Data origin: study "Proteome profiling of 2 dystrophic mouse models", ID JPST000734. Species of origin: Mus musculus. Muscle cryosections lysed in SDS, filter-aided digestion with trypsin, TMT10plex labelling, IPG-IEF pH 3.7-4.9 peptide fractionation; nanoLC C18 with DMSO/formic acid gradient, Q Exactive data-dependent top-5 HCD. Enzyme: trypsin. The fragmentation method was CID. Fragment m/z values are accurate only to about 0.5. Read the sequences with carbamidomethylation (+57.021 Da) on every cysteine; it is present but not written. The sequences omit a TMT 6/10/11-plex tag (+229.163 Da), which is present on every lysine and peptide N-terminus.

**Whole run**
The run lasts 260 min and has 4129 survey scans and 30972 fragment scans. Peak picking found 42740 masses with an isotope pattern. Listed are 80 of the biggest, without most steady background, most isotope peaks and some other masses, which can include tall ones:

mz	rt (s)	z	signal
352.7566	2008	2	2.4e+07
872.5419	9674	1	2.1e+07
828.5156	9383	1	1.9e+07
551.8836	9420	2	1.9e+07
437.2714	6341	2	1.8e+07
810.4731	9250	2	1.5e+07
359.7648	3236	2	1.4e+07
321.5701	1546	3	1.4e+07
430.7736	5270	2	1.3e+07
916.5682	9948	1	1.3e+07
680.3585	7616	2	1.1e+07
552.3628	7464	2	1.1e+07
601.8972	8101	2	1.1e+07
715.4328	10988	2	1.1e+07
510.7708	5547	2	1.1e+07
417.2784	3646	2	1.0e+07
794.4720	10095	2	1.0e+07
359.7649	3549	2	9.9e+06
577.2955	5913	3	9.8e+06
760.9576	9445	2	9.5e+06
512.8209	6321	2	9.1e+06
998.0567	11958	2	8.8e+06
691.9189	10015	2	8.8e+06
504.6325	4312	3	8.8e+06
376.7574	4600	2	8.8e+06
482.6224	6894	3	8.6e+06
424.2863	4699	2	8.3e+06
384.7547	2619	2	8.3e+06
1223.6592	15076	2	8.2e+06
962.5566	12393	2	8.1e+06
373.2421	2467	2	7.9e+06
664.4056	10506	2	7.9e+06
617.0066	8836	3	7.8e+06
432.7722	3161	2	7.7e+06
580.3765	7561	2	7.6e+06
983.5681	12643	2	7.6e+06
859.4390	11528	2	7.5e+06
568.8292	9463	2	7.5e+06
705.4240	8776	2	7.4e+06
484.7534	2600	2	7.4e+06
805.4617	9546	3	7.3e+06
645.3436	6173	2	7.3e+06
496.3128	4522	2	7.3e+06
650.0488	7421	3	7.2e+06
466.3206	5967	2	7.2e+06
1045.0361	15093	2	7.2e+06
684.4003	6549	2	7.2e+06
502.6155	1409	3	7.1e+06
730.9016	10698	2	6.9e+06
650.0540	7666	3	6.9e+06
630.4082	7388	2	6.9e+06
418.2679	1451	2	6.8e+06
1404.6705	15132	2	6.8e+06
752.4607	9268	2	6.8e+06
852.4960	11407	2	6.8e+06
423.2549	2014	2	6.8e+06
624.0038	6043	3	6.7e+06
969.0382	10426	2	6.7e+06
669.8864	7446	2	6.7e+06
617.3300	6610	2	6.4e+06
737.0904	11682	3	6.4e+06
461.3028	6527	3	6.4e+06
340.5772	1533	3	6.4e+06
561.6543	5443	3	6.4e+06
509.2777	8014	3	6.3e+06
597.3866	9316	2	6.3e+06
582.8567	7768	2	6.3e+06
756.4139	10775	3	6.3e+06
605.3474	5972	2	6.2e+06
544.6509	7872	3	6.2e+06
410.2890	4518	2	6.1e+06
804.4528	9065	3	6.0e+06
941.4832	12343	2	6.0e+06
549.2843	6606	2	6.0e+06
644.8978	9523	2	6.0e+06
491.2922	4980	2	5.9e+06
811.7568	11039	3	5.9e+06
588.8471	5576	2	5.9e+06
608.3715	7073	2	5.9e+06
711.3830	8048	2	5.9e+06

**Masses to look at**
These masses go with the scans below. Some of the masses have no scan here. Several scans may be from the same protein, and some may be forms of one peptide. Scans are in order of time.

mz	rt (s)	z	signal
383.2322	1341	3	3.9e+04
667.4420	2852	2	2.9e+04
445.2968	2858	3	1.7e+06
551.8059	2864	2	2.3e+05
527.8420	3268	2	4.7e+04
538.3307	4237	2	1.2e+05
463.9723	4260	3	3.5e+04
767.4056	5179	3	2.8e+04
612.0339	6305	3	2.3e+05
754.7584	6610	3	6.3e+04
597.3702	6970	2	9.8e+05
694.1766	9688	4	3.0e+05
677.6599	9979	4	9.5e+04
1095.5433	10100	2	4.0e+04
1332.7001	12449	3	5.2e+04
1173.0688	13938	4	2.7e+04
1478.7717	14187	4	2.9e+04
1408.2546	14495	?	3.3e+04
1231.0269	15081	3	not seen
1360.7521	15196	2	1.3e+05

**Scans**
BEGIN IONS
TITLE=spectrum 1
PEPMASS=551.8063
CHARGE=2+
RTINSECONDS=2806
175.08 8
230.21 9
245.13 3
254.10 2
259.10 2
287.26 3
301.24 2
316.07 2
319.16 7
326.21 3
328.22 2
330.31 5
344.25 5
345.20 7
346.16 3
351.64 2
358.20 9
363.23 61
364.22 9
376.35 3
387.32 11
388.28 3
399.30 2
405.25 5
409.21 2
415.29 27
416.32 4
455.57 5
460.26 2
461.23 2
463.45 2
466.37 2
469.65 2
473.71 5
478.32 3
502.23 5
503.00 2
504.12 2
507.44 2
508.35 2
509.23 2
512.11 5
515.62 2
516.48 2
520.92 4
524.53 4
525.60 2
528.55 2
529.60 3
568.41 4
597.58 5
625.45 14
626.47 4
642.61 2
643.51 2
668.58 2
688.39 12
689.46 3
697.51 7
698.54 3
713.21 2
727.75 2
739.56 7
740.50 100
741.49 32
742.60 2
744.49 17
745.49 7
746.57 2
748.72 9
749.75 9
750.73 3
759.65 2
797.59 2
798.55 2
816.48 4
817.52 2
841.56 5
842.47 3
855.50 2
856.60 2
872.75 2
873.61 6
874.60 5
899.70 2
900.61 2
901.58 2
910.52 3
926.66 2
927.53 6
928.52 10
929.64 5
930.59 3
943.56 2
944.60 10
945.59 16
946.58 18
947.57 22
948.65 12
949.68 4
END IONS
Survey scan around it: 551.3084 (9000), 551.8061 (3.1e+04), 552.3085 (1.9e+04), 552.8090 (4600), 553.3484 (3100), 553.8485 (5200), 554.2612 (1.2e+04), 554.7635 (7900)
Suggested sequence: GGAPLDTSR 99%
Interpreted peaks:
175.08: y1
245.13: y2-NH3
287.26: b1
326.21: b2-H2O
344.25: b2
363.23: y3
364.22: y3 isotope
387.32: a3
415.29: b3
416.32: b3 isotope
460.26: y4-H2O
478.32: y4
625.45: b5
626.47: b5 isotope
688.39: y6
689.46: y6 isotope
740.50: b6
741.49: b6 isotope
816.48: y8
817.52: y8 isotope
841.56: b7
842.47: b7 isotope
910.52: b8-H2O
928.52: b8
929.64: b8 isotope

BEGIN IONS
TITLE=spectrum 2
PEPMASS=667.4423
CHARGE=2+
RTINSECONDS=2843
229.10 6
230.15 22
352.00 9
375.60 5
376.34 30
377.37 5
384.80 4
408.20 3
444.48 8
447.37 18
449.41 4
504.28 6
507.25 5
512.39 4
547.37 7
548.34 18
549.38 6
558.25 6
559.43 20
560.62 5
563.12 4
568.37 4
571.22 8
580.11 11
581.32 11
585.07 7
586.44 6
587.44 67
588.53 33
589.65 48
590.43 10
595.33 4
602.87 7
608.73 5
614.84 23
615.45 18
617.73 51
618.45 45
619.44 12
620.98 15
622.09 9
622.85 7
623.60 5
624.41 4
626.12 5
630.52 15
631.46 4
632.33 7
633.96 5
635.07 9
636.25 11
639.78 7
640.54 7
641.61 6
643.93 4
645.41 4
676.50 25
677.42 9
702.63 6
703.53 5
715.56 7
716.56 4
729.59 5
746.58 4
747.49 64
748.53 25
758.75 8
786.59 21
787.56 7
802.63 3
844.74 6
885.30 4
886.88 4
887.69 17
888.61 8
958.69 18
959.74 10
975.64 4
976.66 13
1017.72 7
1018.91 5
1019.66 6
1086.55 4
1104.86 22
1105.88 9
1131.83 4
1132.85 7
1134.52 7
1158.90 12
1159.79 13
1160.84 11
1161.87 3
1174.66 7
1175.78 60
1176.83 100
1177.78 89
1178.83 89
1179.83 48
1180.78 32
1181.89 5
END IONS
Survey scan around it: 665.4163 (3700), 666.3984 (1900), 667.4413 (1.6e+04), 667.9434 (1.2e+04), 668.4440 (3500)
Suggested sequence: KAGATAK 99%
Interpreted peaks:
376.34: y1
377.37: y1 isotope
447.37: y2
548.34: y3
549.38: y3 isotope
559.43: a1
587.44: b1
588.53: b1 isotope
619.44: y4
630.52: a2
676.50: y5
677.42: y5 isotope
715.56: b3
716.56: b3 isotope
729.59: y6-H2O
747.49: y6
748.53: y6 isotope
786.59: b4
787.56: b4 isotope
887.69: b5
888.61: b5 isotope
958.69: b6
959.74: b6 isotope

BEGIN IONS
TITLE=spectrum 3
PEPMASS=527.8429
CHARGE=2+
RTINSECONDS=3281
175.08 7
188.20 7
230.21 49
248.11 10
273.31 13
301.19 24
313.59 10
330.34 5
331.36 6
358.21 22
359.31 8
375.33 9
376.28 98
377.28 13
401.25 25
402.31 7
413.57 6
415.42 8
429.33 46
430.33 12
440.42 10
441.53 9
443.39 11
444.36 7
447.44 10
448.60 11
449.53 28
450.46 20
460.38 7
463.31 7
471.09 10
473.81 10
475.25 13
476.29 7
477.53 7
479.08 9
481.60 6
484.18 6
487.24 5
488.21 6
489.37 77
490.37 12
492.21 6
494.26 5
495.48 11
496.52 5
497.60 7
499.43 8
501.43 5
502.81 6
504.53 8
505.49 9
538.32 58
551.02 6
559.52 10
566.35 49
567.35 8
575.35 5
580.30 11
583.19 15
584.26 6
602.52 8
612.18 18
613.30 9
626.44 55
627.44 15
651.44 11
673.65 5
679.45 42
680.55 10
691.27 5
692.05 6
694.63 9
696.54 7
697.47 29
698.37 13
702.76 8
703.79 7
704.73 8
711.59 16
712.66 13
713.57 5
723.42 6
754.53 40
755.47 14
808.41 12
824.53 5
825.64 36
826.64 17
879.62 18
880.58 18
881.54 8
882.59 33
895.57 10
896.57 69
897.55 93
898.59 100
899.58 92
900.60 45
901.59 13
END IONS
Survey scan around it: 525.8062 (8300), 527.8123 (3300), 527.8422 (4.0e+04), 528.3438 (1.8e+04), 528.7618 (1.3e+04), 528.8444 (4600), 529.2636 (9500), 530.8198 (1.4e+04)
Suggested sequence: AGLRPRR 90%
Interpreted peaks:
175.08: y1
273.31: a1
301.19: b1
330.34: a2
331.36: y2
358.21: b2
443.39: a3
697.47: y5
698.37: y5 isotope
754.53: y6
755.47: y6 isotope
880.58: b6
881.54: b6 isotope

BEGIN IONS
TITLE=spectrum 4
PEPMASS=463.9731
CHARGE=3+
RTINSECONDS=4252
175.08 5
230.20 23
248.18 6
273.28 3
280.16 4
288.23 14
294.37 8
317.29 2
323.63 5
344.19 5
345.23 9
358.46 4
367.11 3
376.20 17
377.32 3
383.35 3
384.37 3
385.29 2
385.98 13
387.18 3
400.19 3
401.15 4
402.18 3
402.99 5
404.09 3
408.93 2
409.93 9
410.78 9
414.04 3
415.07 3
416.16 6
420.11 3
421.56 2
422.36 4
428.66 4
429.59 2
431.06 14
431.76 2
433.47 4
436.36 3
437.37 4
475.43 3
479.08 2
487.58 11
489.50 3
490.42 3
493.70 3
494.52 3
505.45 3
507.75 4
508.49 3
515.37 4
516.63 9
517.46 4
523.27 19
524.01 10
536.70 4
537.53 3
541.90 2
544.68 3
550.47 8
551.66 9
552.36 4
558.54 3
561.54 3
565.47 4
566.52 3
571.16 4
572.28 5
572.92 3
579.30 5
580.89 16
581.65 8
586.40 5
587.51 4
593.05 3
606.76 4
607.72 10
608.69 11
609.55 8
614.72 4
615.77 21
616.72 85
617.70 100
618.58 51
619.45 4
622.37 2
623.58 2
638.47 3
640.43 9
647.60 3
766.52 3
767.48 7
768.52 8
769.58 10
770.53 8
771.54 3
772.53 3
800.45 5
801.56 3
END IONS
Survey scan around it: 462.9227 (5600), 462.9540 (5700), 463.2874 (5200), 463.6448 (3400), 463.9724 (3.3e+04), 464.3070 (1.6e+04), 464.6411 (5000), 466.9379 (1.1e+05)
Suggested sequence: DAAVAKK 90%
Interpreted peaks:
345.23: b1
376.20: y1
377.32: y1 isotope
416.16: b2
523.27: y6 2+
586.40: b4

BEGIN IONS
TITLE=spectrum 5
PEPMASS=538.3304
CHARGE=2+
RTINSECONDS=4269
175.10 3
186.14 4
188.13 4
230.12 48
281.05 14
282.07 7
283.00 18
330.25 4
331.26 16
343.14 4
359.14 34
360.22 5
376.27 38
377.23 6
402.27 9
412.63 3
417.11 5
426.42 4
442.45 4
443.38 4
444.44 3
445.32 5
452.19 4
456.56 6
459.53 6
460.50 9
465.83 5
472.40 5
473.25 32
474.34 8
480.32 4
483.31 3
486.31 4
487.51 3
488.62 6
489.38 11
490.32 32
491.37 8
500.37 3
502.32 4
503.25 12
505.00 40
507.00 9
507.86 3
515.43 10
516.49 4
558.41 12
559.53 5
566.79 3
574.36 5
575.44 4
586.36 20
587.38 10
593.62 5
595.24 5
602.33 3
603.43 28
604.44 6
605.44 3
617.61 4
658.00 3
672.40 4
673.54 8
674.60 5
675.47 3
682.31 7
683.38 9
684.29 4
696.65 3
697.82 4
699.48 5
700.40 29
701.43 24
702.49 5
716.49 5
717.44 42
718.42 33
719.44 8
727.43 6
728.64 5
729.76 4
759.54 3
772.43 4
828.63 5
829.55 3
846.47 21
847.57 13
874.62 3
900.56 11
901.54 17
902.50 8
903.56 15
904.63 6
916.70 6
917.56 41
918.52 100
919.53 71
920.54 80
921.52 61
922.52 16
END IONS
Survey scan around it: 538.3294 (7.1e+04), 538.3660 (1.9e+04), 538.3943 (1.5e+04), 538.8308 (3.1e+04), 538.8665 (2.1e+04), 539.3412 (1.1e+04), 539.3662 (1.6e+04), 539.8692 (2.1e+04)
Suggested sequence: M(+15.99)LLAVQR 90%
Interpreted peaks:
175.10: y1
377.23: b1
402.27: y3
473.25: y4
474.34: y4 isotope
490.32: b2
491.37: b2 isotope
586.36: y5
587.38: y5 isotope
603.43: b3
604.44: b3 isotope
699.48: y6
901.54: b6
902.50: b6 isotope

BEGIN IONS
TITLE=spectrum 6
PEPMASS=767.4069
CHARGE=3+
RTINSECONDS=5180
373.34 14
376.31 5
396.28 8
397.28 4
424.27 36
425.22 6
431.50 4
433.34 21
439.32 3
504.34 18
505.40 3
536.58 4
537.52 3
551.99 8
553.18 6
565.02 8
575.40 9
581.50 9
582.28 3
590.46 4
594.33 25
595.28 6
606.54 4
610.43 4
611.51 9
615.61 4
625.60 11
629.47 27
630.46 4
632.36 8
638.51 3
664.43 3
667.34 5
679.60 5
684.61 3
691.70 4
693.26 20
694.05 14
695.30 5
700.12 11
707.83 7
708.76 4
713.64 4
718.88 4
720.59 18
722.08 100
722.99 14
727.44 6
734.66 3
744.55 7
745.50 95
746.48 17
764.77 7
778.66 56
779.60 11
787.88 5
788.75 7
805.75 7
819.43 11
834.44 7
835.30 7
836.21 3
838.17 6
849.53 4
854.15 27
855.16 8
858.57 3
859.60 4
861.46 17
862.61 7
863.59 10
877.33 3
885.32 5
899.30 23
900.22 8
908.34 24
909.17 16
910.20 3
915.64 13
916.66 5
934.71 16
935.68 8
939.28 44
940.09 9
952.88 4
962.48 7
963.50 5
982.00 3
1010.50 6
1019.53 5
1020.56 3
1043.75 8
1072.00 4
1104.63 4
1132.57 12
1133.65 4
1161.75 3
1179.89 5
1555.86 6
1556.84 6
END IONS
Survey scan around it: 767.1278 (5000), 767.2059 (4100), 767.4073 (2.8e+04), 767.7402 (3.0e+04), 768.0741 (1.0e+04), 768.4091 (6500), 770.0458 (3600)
Suggested sequence: GHP(+15.99)GPP(+15.99)GPP(+15.99)GEQGLP(+15.99)GAAGK 65%
Interpreted peaks:
373.34: y6 2+
376.31: y1
396.28: a2
424.27: b2
425.22: b2 isotope
433.34: y2
504.34: y3
505.40: y3 isotope
575.40: y4
594.33: b4
595.28: b4 isotope
629.47: b11 2+
632.36: y5
693.26: b12 2+
720.59: y13 2+
722.08: b13 2+
727.44: y6-H2O
745.50: y6
746.48: y6 isotope
778.66: b14 2+
854.15: y16 2+
858.57: y7
861.46: b7
862.61: b7 isotope
863.59: b16 2+
899.30: b17 2+
915.64: y8
916.66: y8 isotope
934.71: b18 2+
939.28: y18 2+
1555.86: b14
1556.84: b14 isotope

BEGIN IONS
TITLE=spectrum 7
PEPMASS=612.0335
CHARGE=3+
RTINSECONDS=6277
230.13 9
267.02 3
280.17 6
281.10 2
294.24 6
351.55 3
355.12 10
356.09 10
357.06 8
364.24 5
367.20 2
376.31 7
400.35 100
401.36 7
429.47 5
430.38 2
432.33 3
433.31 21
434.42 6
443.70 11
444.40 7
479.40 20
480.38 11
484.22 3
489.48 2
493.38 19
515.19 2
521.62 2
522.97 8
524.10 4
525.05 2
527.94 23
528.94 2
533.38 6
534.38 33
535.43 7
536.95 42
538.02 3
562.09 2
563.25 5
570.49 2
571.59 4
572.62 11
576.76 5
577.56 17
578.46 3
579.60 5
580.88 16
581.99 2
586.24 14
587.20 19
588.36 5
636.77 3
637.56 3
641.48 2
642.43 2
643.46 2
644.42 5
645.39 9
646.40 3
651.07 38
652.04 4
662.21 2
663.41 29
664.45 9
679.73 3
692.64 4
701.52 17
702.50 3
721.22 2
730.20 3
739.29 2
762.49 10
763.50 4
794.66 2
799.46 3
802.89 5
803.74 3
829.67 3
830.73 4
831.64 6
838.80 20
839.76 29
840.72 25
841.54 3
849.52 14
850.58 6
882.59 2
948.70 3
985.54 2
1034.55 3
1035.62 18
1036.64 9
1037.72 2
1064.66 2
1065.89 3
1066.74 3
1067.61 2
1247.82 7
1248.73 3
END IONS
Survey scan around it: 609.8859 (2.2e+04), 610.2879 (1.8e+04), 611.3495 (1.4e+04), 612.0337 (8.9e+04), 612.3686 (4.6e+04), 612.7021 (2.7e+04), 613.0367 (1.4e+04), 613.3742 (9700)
Suggested sequence: KPDSVSVETGK 99%
Interpreted peaks:
376.31: y1
400.35: b3 2+
433.31: y2
434.42: y2 isotope
443.70: b4 2+
493.38: b5 2+
527.94: b6-H2O 2+
534.38: y3
535.43: y3 isotope
536.95: b6 2+
577.56: b7-H2O 2+
586.24: b7 2+
645.39: y4-H2O
651.07: b8 2+
663.41: y4
664.45: y4 isotope
701.52: b9 2+
762.49: y5
763.50: y5 isotope
799.46: b3
849.52: y6
850.58: y6 isotope
948.70: y7
985.54: b5
1035.62: y8
1036.64: y8 isotope
1247.82: y10
1248.73: y10 isotope

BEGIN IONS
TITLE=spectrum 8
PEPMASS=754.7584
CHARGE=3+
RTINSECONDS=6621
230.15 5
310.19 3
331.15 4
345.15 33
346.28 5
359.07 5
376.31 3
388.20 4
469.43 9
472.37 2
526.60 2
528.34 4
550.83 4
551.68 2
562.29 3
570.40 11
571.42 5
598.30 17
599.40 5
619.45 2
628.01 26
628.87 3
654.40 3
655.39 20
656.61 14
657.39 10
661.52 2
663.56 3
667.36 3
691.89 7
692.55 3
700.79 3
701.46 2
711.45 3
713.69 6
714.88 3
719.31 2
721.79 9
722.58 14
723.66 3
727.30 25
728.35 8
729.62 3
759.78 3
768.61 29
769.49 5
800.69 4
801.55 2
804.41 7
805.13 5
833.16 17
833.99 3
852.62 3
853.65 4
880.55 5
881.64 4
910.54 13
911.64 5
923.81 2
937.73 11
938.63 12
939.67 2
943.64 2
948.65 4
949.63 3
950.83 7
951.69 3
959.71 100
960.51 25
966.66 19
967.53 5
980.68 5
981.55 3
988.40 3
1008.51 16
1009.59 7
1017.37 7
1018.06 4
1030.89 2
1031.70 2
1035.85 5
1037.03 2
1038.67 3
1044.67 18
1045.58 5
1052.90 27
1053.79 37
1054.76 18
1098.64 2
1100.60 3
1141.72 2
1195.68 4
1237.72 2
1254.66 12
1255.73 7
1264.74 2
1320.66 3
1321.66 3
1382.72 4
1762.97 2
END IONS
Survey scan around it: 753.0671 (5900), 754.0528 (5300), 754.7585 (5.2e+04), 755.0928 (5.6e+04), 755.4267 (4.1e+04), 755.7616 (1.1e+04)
Suggested sequence: TGPIGPQGAP(+15.99)GKP(+15.99)GPDGLR 75%
Interpreted peaks:
331.15: b1
345.15: y3
388.20: b2
469.43: b8 2+
570.40: a4
598.30: b4
599.40: b4 isotope
628.01: y10 2+
655.39: b5
663.56: y11 2+
691.89: y12 2+
727.30: y7
728.35: y7 isotope
768.61: b12 2+
804.41: y14 2+
833.16: y15 2+
937.73: y17 2+
959.71: b16 2+
966.66: y18 2+
1008.51: b9
1009.59: b9 isotope
1044.67: b18 2+
1141.72: y9
1254.66: y10
1255.73: y10 isotope
1382.72: y12

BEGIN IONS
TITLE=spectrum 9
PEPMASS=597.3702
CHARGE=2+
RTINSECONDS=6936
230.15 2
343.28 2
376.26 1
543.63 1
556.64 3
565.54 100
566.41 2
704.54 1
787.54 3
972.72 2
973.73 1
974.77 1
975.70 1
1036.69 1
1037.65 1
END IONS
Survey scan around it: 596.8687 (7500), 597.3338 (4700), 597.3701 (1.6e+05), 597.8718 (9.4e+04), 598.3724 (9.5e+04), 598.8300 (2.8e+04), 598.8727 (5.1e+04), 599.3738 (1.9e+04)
Suggested sequence: M(+15.99)LLTGGK 90%
Interpreted peaks:
376.26: y1

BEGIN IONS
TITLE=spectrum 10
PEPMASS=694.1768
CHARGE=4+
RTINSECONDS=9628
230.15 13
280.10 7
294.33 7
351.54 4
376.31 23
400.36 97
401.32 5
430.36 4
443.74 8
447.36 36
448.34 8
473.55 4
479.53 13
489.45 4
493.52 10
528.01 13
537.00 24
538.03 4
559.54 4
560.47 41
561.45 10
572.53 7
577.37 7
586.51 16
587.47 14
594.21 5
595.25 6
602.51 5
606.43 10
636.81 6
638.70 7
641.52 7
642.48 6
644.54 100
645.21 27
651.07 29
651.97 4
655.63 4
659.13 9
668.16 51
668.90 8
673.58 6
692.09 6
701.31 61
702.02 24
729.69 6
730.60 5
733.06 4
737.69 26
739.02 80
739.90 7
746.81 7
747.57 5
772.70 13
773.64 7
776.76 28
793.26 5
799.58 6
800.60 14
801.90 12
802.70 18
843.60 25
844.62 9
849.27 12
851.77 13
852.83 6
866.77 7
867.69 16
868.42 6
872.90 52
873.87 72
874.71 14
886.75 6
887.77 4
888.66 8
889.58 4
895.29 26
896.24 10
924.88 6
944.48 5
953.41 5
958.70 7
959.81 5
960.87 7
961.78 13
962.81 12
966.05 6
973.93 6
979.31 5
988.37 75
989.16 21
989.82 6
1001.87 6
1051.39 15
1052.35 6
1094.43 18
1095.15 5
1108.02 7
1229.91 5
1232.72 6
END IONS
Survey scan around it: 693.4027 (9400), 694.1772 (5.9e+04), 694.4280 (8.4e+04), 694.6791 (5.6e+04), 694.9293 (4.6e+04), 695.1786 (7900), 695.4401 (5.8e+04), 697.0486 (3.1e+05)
Relative to scan 7, this peptide measures about 939.60 Da heavier. Recurring here: scan 7's b3, b3 2+, b4 2+, b5 2+, b6 2+, b7 2+, b8 2+ and y1.
Suggested sequence: KPDSVSVETGKDAVILAK 99%
Interpreted peaks:
376.31: y1
400.36: b3 2+
430.36: y2-NH3
443.74: b4 2+
447.36: y2
448.34: y2 isotope
493.52: b5 2+
537.00: b6 2+
559.54: a1
560.47: y3
561.45: y3 isotope
586.51: b7 2+
606.43: b11 3+
644.54: b12 3+
651.07: b8 2+
668.16: b13 3+
673.58: y4
701.31: b9 2+ or b14 3+
737.69: y10 2+
739.02: b15 3+
772.70: y5
773.64: y5 isotope
776.76: b16 3+
799.58: b3
801.90: y11 2+
843.60: y6
844.62: y6 isotope
851.77: y12 2+
895.29: y13 2+
958.70: y7
959.81: y7 isotope
966.05: b12 2+
988.37: y15 2+
1051.39: b14 2+
1094.43: y17 2+

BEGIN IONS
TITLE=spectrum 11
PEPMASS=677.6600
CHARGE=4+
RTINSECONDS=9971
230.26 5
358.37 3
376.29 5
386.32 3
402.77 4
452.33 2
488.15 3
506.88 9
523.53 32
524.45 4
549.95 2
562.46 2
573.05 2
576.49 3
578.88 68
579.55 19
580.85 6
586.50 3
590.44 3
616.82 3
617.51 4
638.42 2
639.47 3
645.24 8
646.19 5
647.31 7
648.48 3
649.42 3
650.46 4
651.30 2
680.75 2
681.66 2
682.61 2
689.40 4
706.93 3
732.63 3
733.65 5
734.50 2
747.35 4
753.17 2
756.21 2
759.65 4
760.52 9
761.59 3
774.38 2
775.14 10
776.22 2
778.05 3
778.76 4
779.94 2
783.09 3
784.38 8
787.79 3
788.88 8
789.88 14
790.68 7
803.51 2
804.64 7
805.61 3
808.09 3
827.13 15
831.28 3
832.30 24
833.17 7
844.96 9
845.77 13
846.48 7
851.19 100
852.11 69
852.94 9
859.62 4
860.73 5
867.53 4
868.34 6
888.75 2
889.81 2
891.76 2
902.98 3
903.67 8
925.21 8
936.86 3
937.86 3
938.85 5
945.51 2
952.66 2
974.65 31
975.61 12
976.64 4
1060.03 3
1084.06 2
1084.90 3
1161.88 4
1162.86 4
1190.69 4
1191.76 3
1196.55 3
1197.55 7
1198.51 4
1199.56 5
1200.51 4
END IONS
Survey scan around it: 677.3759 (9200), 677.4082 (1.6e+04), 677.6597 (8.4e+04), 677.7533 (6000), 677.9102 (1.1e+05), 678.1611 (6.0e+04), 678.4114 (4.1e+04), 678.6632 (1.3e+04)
Suggested sequence: GVGFGLVDSEKDAAVAKK 99%
Interpreted peaks:
376.29: y1
386.32: b2
523.53: y6 2+
578.88: y10 3+
590.44: b4
733.65: y2
734.50: y2 isotope
760.52: b6
761.59: b6 isotope
804.64: y3
805.61: y3 isotope
832.30: b12 2+
859.62: b7
903.67: y4
1190.69: b10
1191.76: b10 isotope

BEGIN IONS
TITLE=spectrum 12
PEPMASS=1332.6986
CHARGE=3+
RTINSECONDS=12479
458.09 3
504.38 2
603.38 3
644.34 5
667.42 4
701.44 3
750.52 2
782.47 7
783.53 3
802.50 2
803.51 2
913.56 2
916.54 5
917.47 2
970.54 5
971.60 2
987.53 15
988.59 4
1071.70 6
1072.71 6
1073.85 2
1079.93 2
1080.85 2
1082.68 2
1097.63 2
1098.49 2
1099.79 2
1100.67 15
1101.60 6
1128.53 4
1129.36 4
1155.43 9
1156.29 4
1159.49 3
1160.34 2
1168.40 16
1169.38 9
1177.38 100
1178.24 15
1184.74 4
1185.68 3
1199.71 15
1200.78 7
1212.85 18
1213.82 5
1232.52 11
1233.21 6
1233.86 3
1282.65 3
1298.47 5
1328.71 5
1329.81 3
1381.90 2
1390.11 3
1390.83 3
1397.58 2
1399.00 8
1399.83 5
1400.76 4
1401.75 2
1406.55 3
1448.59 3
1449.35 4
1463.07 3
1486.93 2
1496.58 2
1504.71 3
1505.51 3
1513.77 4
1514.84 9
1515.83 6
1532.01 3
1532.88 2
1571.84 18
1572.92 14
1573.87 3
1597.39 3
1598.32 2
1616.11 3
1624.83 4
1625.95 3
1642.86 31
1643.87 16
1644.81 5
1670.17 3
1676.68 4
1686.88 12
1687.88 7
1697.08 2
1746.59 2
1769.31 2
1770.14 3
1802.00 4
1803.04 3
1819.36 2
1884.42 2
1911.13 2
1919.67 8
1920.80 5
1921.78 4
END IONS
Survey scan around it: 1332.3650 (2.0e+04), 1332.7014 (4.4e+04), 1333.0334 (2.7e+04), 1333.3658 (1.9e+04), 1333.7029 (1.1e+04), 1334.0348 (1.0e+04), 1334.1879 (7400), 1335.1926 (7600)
Suggested sequence: EVWGTNALVEWQPPKDDGN(+0.98)SEITGYFVQK 70% / EVWGTNALVEWQPPKDDGNSEITGYFVQK as its M+1 isotope 10% / EVWGTN(+0.98)ALVEWQPPKDDGNSEITGYFVQK 5%
Interpreted peaks (top candidate):
504.38: y2
603.38: y3
644.34: b3
701.44: b4
750.52: y4
802.50: b5
913.56: y5
916.54: b6
917.47: b6 isotope
987.53: b7
988.59: b7 isotope
1080.85: y15 2+
1100.67: b8
1101.60: b8 isotope
1155.43: b16 2+
1177.38: y17 2+
1184.74: y8
1185.68: y8 isotope
1199.71: b9
1200.78: b9 isotope
1212.85: b17 2+
1328.71: b10
1329.81: b10 isotope
1399.00: y20 2+
1513.77: b23 2+
1514.84: b11
1624.83: b12-H2O
1642.86: b12
1643.87: b12 isotope
1770.14: y27 2+

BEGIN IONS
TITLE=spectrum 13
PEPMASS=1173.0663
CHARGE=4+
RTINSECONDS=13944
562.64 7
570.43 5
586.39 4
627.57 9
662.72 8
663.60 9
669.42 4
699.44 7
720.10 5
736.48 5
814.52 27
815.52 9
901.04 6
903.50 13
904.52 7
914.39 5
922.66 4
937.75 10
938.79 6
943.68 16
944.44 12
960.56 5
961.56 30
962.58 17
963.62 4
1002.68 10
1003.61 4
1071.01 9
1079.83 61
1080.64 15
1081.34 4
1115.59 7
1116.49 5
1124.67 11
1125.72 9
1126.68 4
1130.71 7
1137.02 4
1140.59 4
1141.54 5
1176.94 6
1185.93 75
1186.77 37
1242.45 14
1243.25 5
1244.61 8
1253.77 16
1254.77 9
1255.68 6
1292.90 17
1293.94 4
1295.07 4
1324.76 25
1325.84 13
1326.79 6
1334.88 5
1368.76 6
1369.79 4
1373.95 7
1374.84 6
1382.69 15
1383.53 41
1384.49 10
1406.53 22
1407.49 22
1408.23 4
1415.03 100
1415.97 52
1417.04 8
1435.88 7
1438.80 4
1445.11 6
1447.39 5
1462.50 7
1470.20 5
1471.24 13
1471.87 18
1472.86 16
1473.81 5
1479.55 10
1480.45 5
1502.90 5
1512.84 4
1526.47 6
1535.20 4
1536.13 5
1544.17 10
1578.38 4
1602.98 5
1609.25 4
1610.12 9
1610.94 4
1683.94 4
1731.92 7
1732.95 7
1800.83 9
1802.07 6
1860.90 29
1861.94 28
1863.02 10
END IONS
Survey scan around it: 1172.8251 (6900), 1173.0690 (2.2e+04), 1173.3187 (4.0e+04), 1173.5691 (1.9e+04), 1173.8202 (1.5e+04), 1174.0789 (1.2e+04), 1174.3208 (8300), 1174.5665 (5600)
Suggested sequence: LNEIDFYEAFMEEPM(+15.99)TIPDKPNSEEEIVSFVEEHR as its M+1 isotope 65% / LNEIDFYEAFMEEPM(+15.99)TIPDKPN(+0.98)SEEEIVSFVEEHR 15% / LNEIDFYEAFMEEP(+15.99)MTIPDKPNSEEEIVSFVEEHR as its M+1 isotope 10%
Interpreted peaks (top candidate):
570.43: y4
586.39: b3
627.57: b8 2+
669.42: y5
699.44: b4
814.52: b5
815.52: b5 isotope
901.04: y15 2+
903.50: y7
904.52: y7 isotope
943.68: y22 3+ or b6-H2O
961.56: b6
962.58: b6 isotope
1002.68: y8
1003.61: y8 isotope
1079.83: y16 2+
1115.59: y9
1116.49: y9 isotope
1124.67: b7
1125.72: b7 isotope
1185.93: y18 2+
1242.45: y19 2+
1244.61: y10
1253.77: b8
1254.77: b8 isotope
1292.90: y20 2+
1324.76: b9
1325.84: b9 isotope
1415.03: y22 2+
1471.87: b10
1472.86: b10 isotope
1479.55: y23 2+
1502.90: y12
1544.17: y24 2+
1602.98: b11
1609.25: y25 2+
1731.92: b12
1732.95: b12 isotope
1800.83: y15
1860.90: b13
1861.94: b13 isotope

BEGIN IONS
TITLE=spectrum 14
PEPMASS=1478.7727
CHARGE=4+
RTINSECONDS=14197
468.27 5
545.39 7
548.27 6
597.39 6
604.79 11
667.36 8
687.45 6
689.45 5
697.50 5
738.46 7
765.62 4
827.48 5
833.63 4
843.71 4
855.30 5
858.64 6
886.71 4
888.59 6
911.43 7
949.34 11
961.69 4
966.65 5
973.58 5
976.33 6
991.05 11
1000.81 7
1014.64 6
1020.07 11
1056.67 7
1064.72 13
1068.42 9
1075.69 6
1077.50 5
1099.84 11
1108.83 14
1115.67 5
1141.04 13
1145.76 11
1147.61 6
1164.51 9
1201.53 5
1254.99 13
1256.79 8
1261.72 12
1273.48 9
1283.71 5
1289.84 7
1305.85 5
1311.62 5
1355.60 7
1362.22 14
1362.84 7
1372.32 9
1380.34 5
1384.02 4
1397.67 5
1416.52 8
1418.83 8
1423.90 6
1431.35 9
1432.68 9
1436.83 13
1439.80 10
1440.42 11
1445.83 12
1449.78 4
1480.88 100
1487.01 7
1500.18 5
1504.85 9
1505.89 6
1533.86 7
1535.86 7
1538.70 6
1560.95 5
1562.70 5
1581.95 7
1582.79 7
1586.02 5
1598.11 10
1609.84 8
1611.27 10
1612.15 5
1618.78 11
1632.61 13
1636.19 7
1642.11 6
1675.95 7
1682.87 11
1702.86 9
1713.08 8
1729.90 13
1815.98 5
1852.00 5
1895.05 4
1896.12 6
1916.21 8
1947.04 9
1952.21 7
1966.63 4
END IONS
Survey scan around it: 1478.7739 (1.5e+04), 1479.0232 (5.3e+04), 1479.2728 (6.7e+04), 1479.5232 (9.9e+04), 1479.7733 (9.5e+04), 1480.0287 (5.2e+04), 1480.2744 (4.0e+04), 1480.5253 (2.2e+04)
Suggested sequence: unassigned

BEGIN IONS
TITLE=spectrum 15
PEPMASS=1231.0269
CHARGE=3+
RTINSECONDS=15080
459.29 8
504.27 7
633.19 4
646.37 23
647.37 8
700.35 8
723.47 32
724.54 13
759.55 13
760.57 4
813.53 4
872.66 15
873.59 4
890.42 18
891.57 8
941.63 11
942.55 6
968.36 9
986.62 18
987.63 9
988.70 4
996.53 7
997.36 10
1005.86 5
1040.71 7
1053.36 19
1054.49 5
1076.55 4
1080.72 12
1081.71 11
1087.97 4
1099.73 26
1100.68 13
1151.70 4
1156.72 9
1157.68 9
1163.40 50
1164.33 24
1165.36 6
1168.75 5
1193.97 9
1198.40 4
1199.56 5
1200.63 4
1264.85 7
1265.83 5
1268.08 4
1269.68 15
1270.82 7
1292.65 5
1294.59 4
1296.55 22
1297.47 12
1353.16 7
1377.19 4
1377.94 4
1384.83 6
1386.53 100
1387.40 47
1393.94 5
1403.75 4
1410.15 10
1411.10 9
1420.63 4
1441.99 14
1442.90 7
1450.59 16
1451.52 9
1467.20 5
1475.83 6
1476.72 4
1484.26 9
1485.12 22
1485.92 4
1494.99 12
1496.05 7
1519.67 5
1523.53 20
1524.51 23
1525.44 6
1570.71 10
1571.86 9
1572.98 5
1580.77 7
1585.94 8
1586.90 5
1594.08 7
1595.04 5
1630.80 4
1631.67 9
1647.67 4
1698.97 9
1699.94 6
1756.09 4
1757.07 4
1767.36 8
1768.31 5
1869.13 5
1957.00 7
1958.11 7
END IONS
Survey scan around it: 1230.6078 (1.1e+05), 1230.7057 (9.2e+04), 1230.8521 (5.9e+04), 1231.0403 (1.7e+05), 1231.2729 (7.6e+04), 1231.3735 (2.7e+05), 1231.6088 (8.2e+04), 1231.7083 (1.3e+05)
Suggested sequence: SITDIIN(+0.98)IGIGGSDLGPLMVTEALKPYSK 30%
Interpreted peaks:
646.37: b4
647.37: b4 isotope
723.47: y4
724.54: y4 isotope
759.55: b5
760.57: b5 isotope
872.66: b6
873.59: b6 isotope
968.36: y13 2+
996.53: y14 2+
1040.71: b19-H2O 2+
1053.36: y15 2+
1080.72: y5
1157.68: b9
1193.97: y6
1264.85: y7
1265.83: y7 isotope
1296.55: y21 2+
1384.83: b12
1393.94: y8
1410.15: y23 2+
1475.83: b25-H2O 2+
1485.12: b25 2+
1494.99: y9
1496.05: y9 isotope
1523.53: y25 2+
1524.51: b26-H2O 2+
1594.08: y10
1595.04: y10 isotope
1631.67: y27 2+

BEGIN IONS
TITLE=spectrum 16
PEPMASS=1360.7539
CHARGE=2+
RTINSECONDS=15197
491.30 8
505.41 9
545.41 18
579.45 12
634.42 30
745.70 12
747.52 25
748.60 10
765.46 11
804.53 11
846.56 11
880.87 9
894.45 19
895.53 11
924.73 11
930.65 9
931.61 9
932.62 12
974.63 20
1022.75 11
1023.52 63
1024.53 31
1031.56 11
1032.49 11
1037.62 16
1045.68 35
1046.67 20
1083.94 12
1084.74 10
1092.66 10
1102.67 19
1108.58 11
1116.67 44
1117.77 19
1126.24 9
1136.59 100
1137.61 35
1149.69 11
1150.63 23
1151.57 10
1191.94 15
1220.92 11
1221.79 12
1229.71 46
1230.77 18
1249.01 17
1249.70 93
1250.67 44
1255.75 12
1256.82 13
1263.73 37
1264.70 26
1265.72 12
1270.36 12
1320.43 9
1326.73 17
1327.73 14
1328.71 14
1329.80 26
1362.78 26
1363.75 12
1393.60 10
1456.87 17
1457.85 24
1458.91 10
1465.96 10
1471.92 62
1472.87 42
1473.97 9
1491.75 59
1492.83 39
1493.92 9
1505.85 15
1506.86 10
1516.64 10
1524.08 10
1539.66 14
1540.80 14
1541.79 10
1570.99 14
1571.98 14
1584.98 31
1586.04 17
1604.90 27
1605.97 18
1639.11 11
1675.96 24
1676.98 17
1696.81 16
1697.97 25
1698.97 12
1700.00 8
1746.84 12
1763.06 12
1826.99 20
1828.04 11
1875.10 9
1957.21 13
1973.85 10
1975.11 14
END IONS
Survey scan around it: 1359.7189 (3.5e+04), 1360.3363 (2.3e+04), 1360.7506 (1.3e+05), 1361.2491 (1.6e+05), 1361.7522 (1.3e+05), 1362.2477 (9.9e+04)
Suggested sequence: none found

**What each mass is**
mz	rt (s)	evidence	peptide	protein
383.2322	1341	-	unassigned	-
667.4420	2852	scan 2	KAGATAK	Tnnt3
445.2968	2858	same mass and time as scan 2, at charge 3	KAGATAK	Tnnt3
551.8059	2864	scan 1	GGAPLDTSR	Mybpc2
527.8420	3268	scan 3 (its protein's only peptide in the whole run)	AGLRPRR	Rcc1l (rests on one peptide)
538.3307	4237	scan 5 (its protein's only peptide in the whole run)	M(+15.99)LLAVQR	Nfkb1 (rests on one peptide)
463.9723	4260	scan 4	DAAVAKK	Casq1
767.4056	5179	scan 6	GHP(+15.99)GPP(+15.99)GPP(+15.99)GEQGLP(+15.99)GAAGK (uncertain)	Col5a1 (or a close relative), if the peptide is right
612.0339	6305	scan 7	KPDSVSVETGK	Mybpc2
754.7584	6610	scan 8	TGPIGPQGAP(+15.99)GKP(+15.99)GPDGLR (uncertain)	Col5a1, if the peptide is right
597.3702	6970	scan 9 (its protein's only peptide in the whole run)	M(+15.99)LLTGGK	Tanc2 (rests on one peptide)
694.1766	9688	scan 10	KPDSVSVETGKDAVILAK	Mybpc2
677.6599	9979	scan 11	GVGFGLVDSEKDAAVAKK	Casq1
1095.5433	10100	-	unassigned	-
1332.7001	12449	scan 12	EVWGTNALVEWQPPKDDGN(+0.98)SEITGYFVQK (modification uncertain)	Mybpc2
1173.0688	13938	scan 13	LNEIDFYEAFMEEPM(+15.99)TIPDKPNSEEEIVSFVEEHR as its M+1 isotope (modification uncertain)	Casq1
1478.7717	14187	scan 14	unassigned	-
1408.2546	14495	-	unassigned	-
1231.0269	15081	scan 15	SITDIIN(+0.98)IGIGGSDLGPLMVTEALKPYSK (only a guess)	Gpi, if the peptide is right
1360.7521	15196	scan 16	unassigned	-

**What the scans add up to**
- Scans 1, 7, 10 and 12: 4 peptides of Myosin-binding protein C, fast-type (Mybpc2, Q5XKE0). These scans cover residues 53-70, 872-880 and 938-966 of its 1136 residues.
- Scans 4, 11 and 13: 3 peptides of Calsequestrin-1 (Casq1, O09165). These scans cover residues 103-120 and 226-260 of its 405 residues.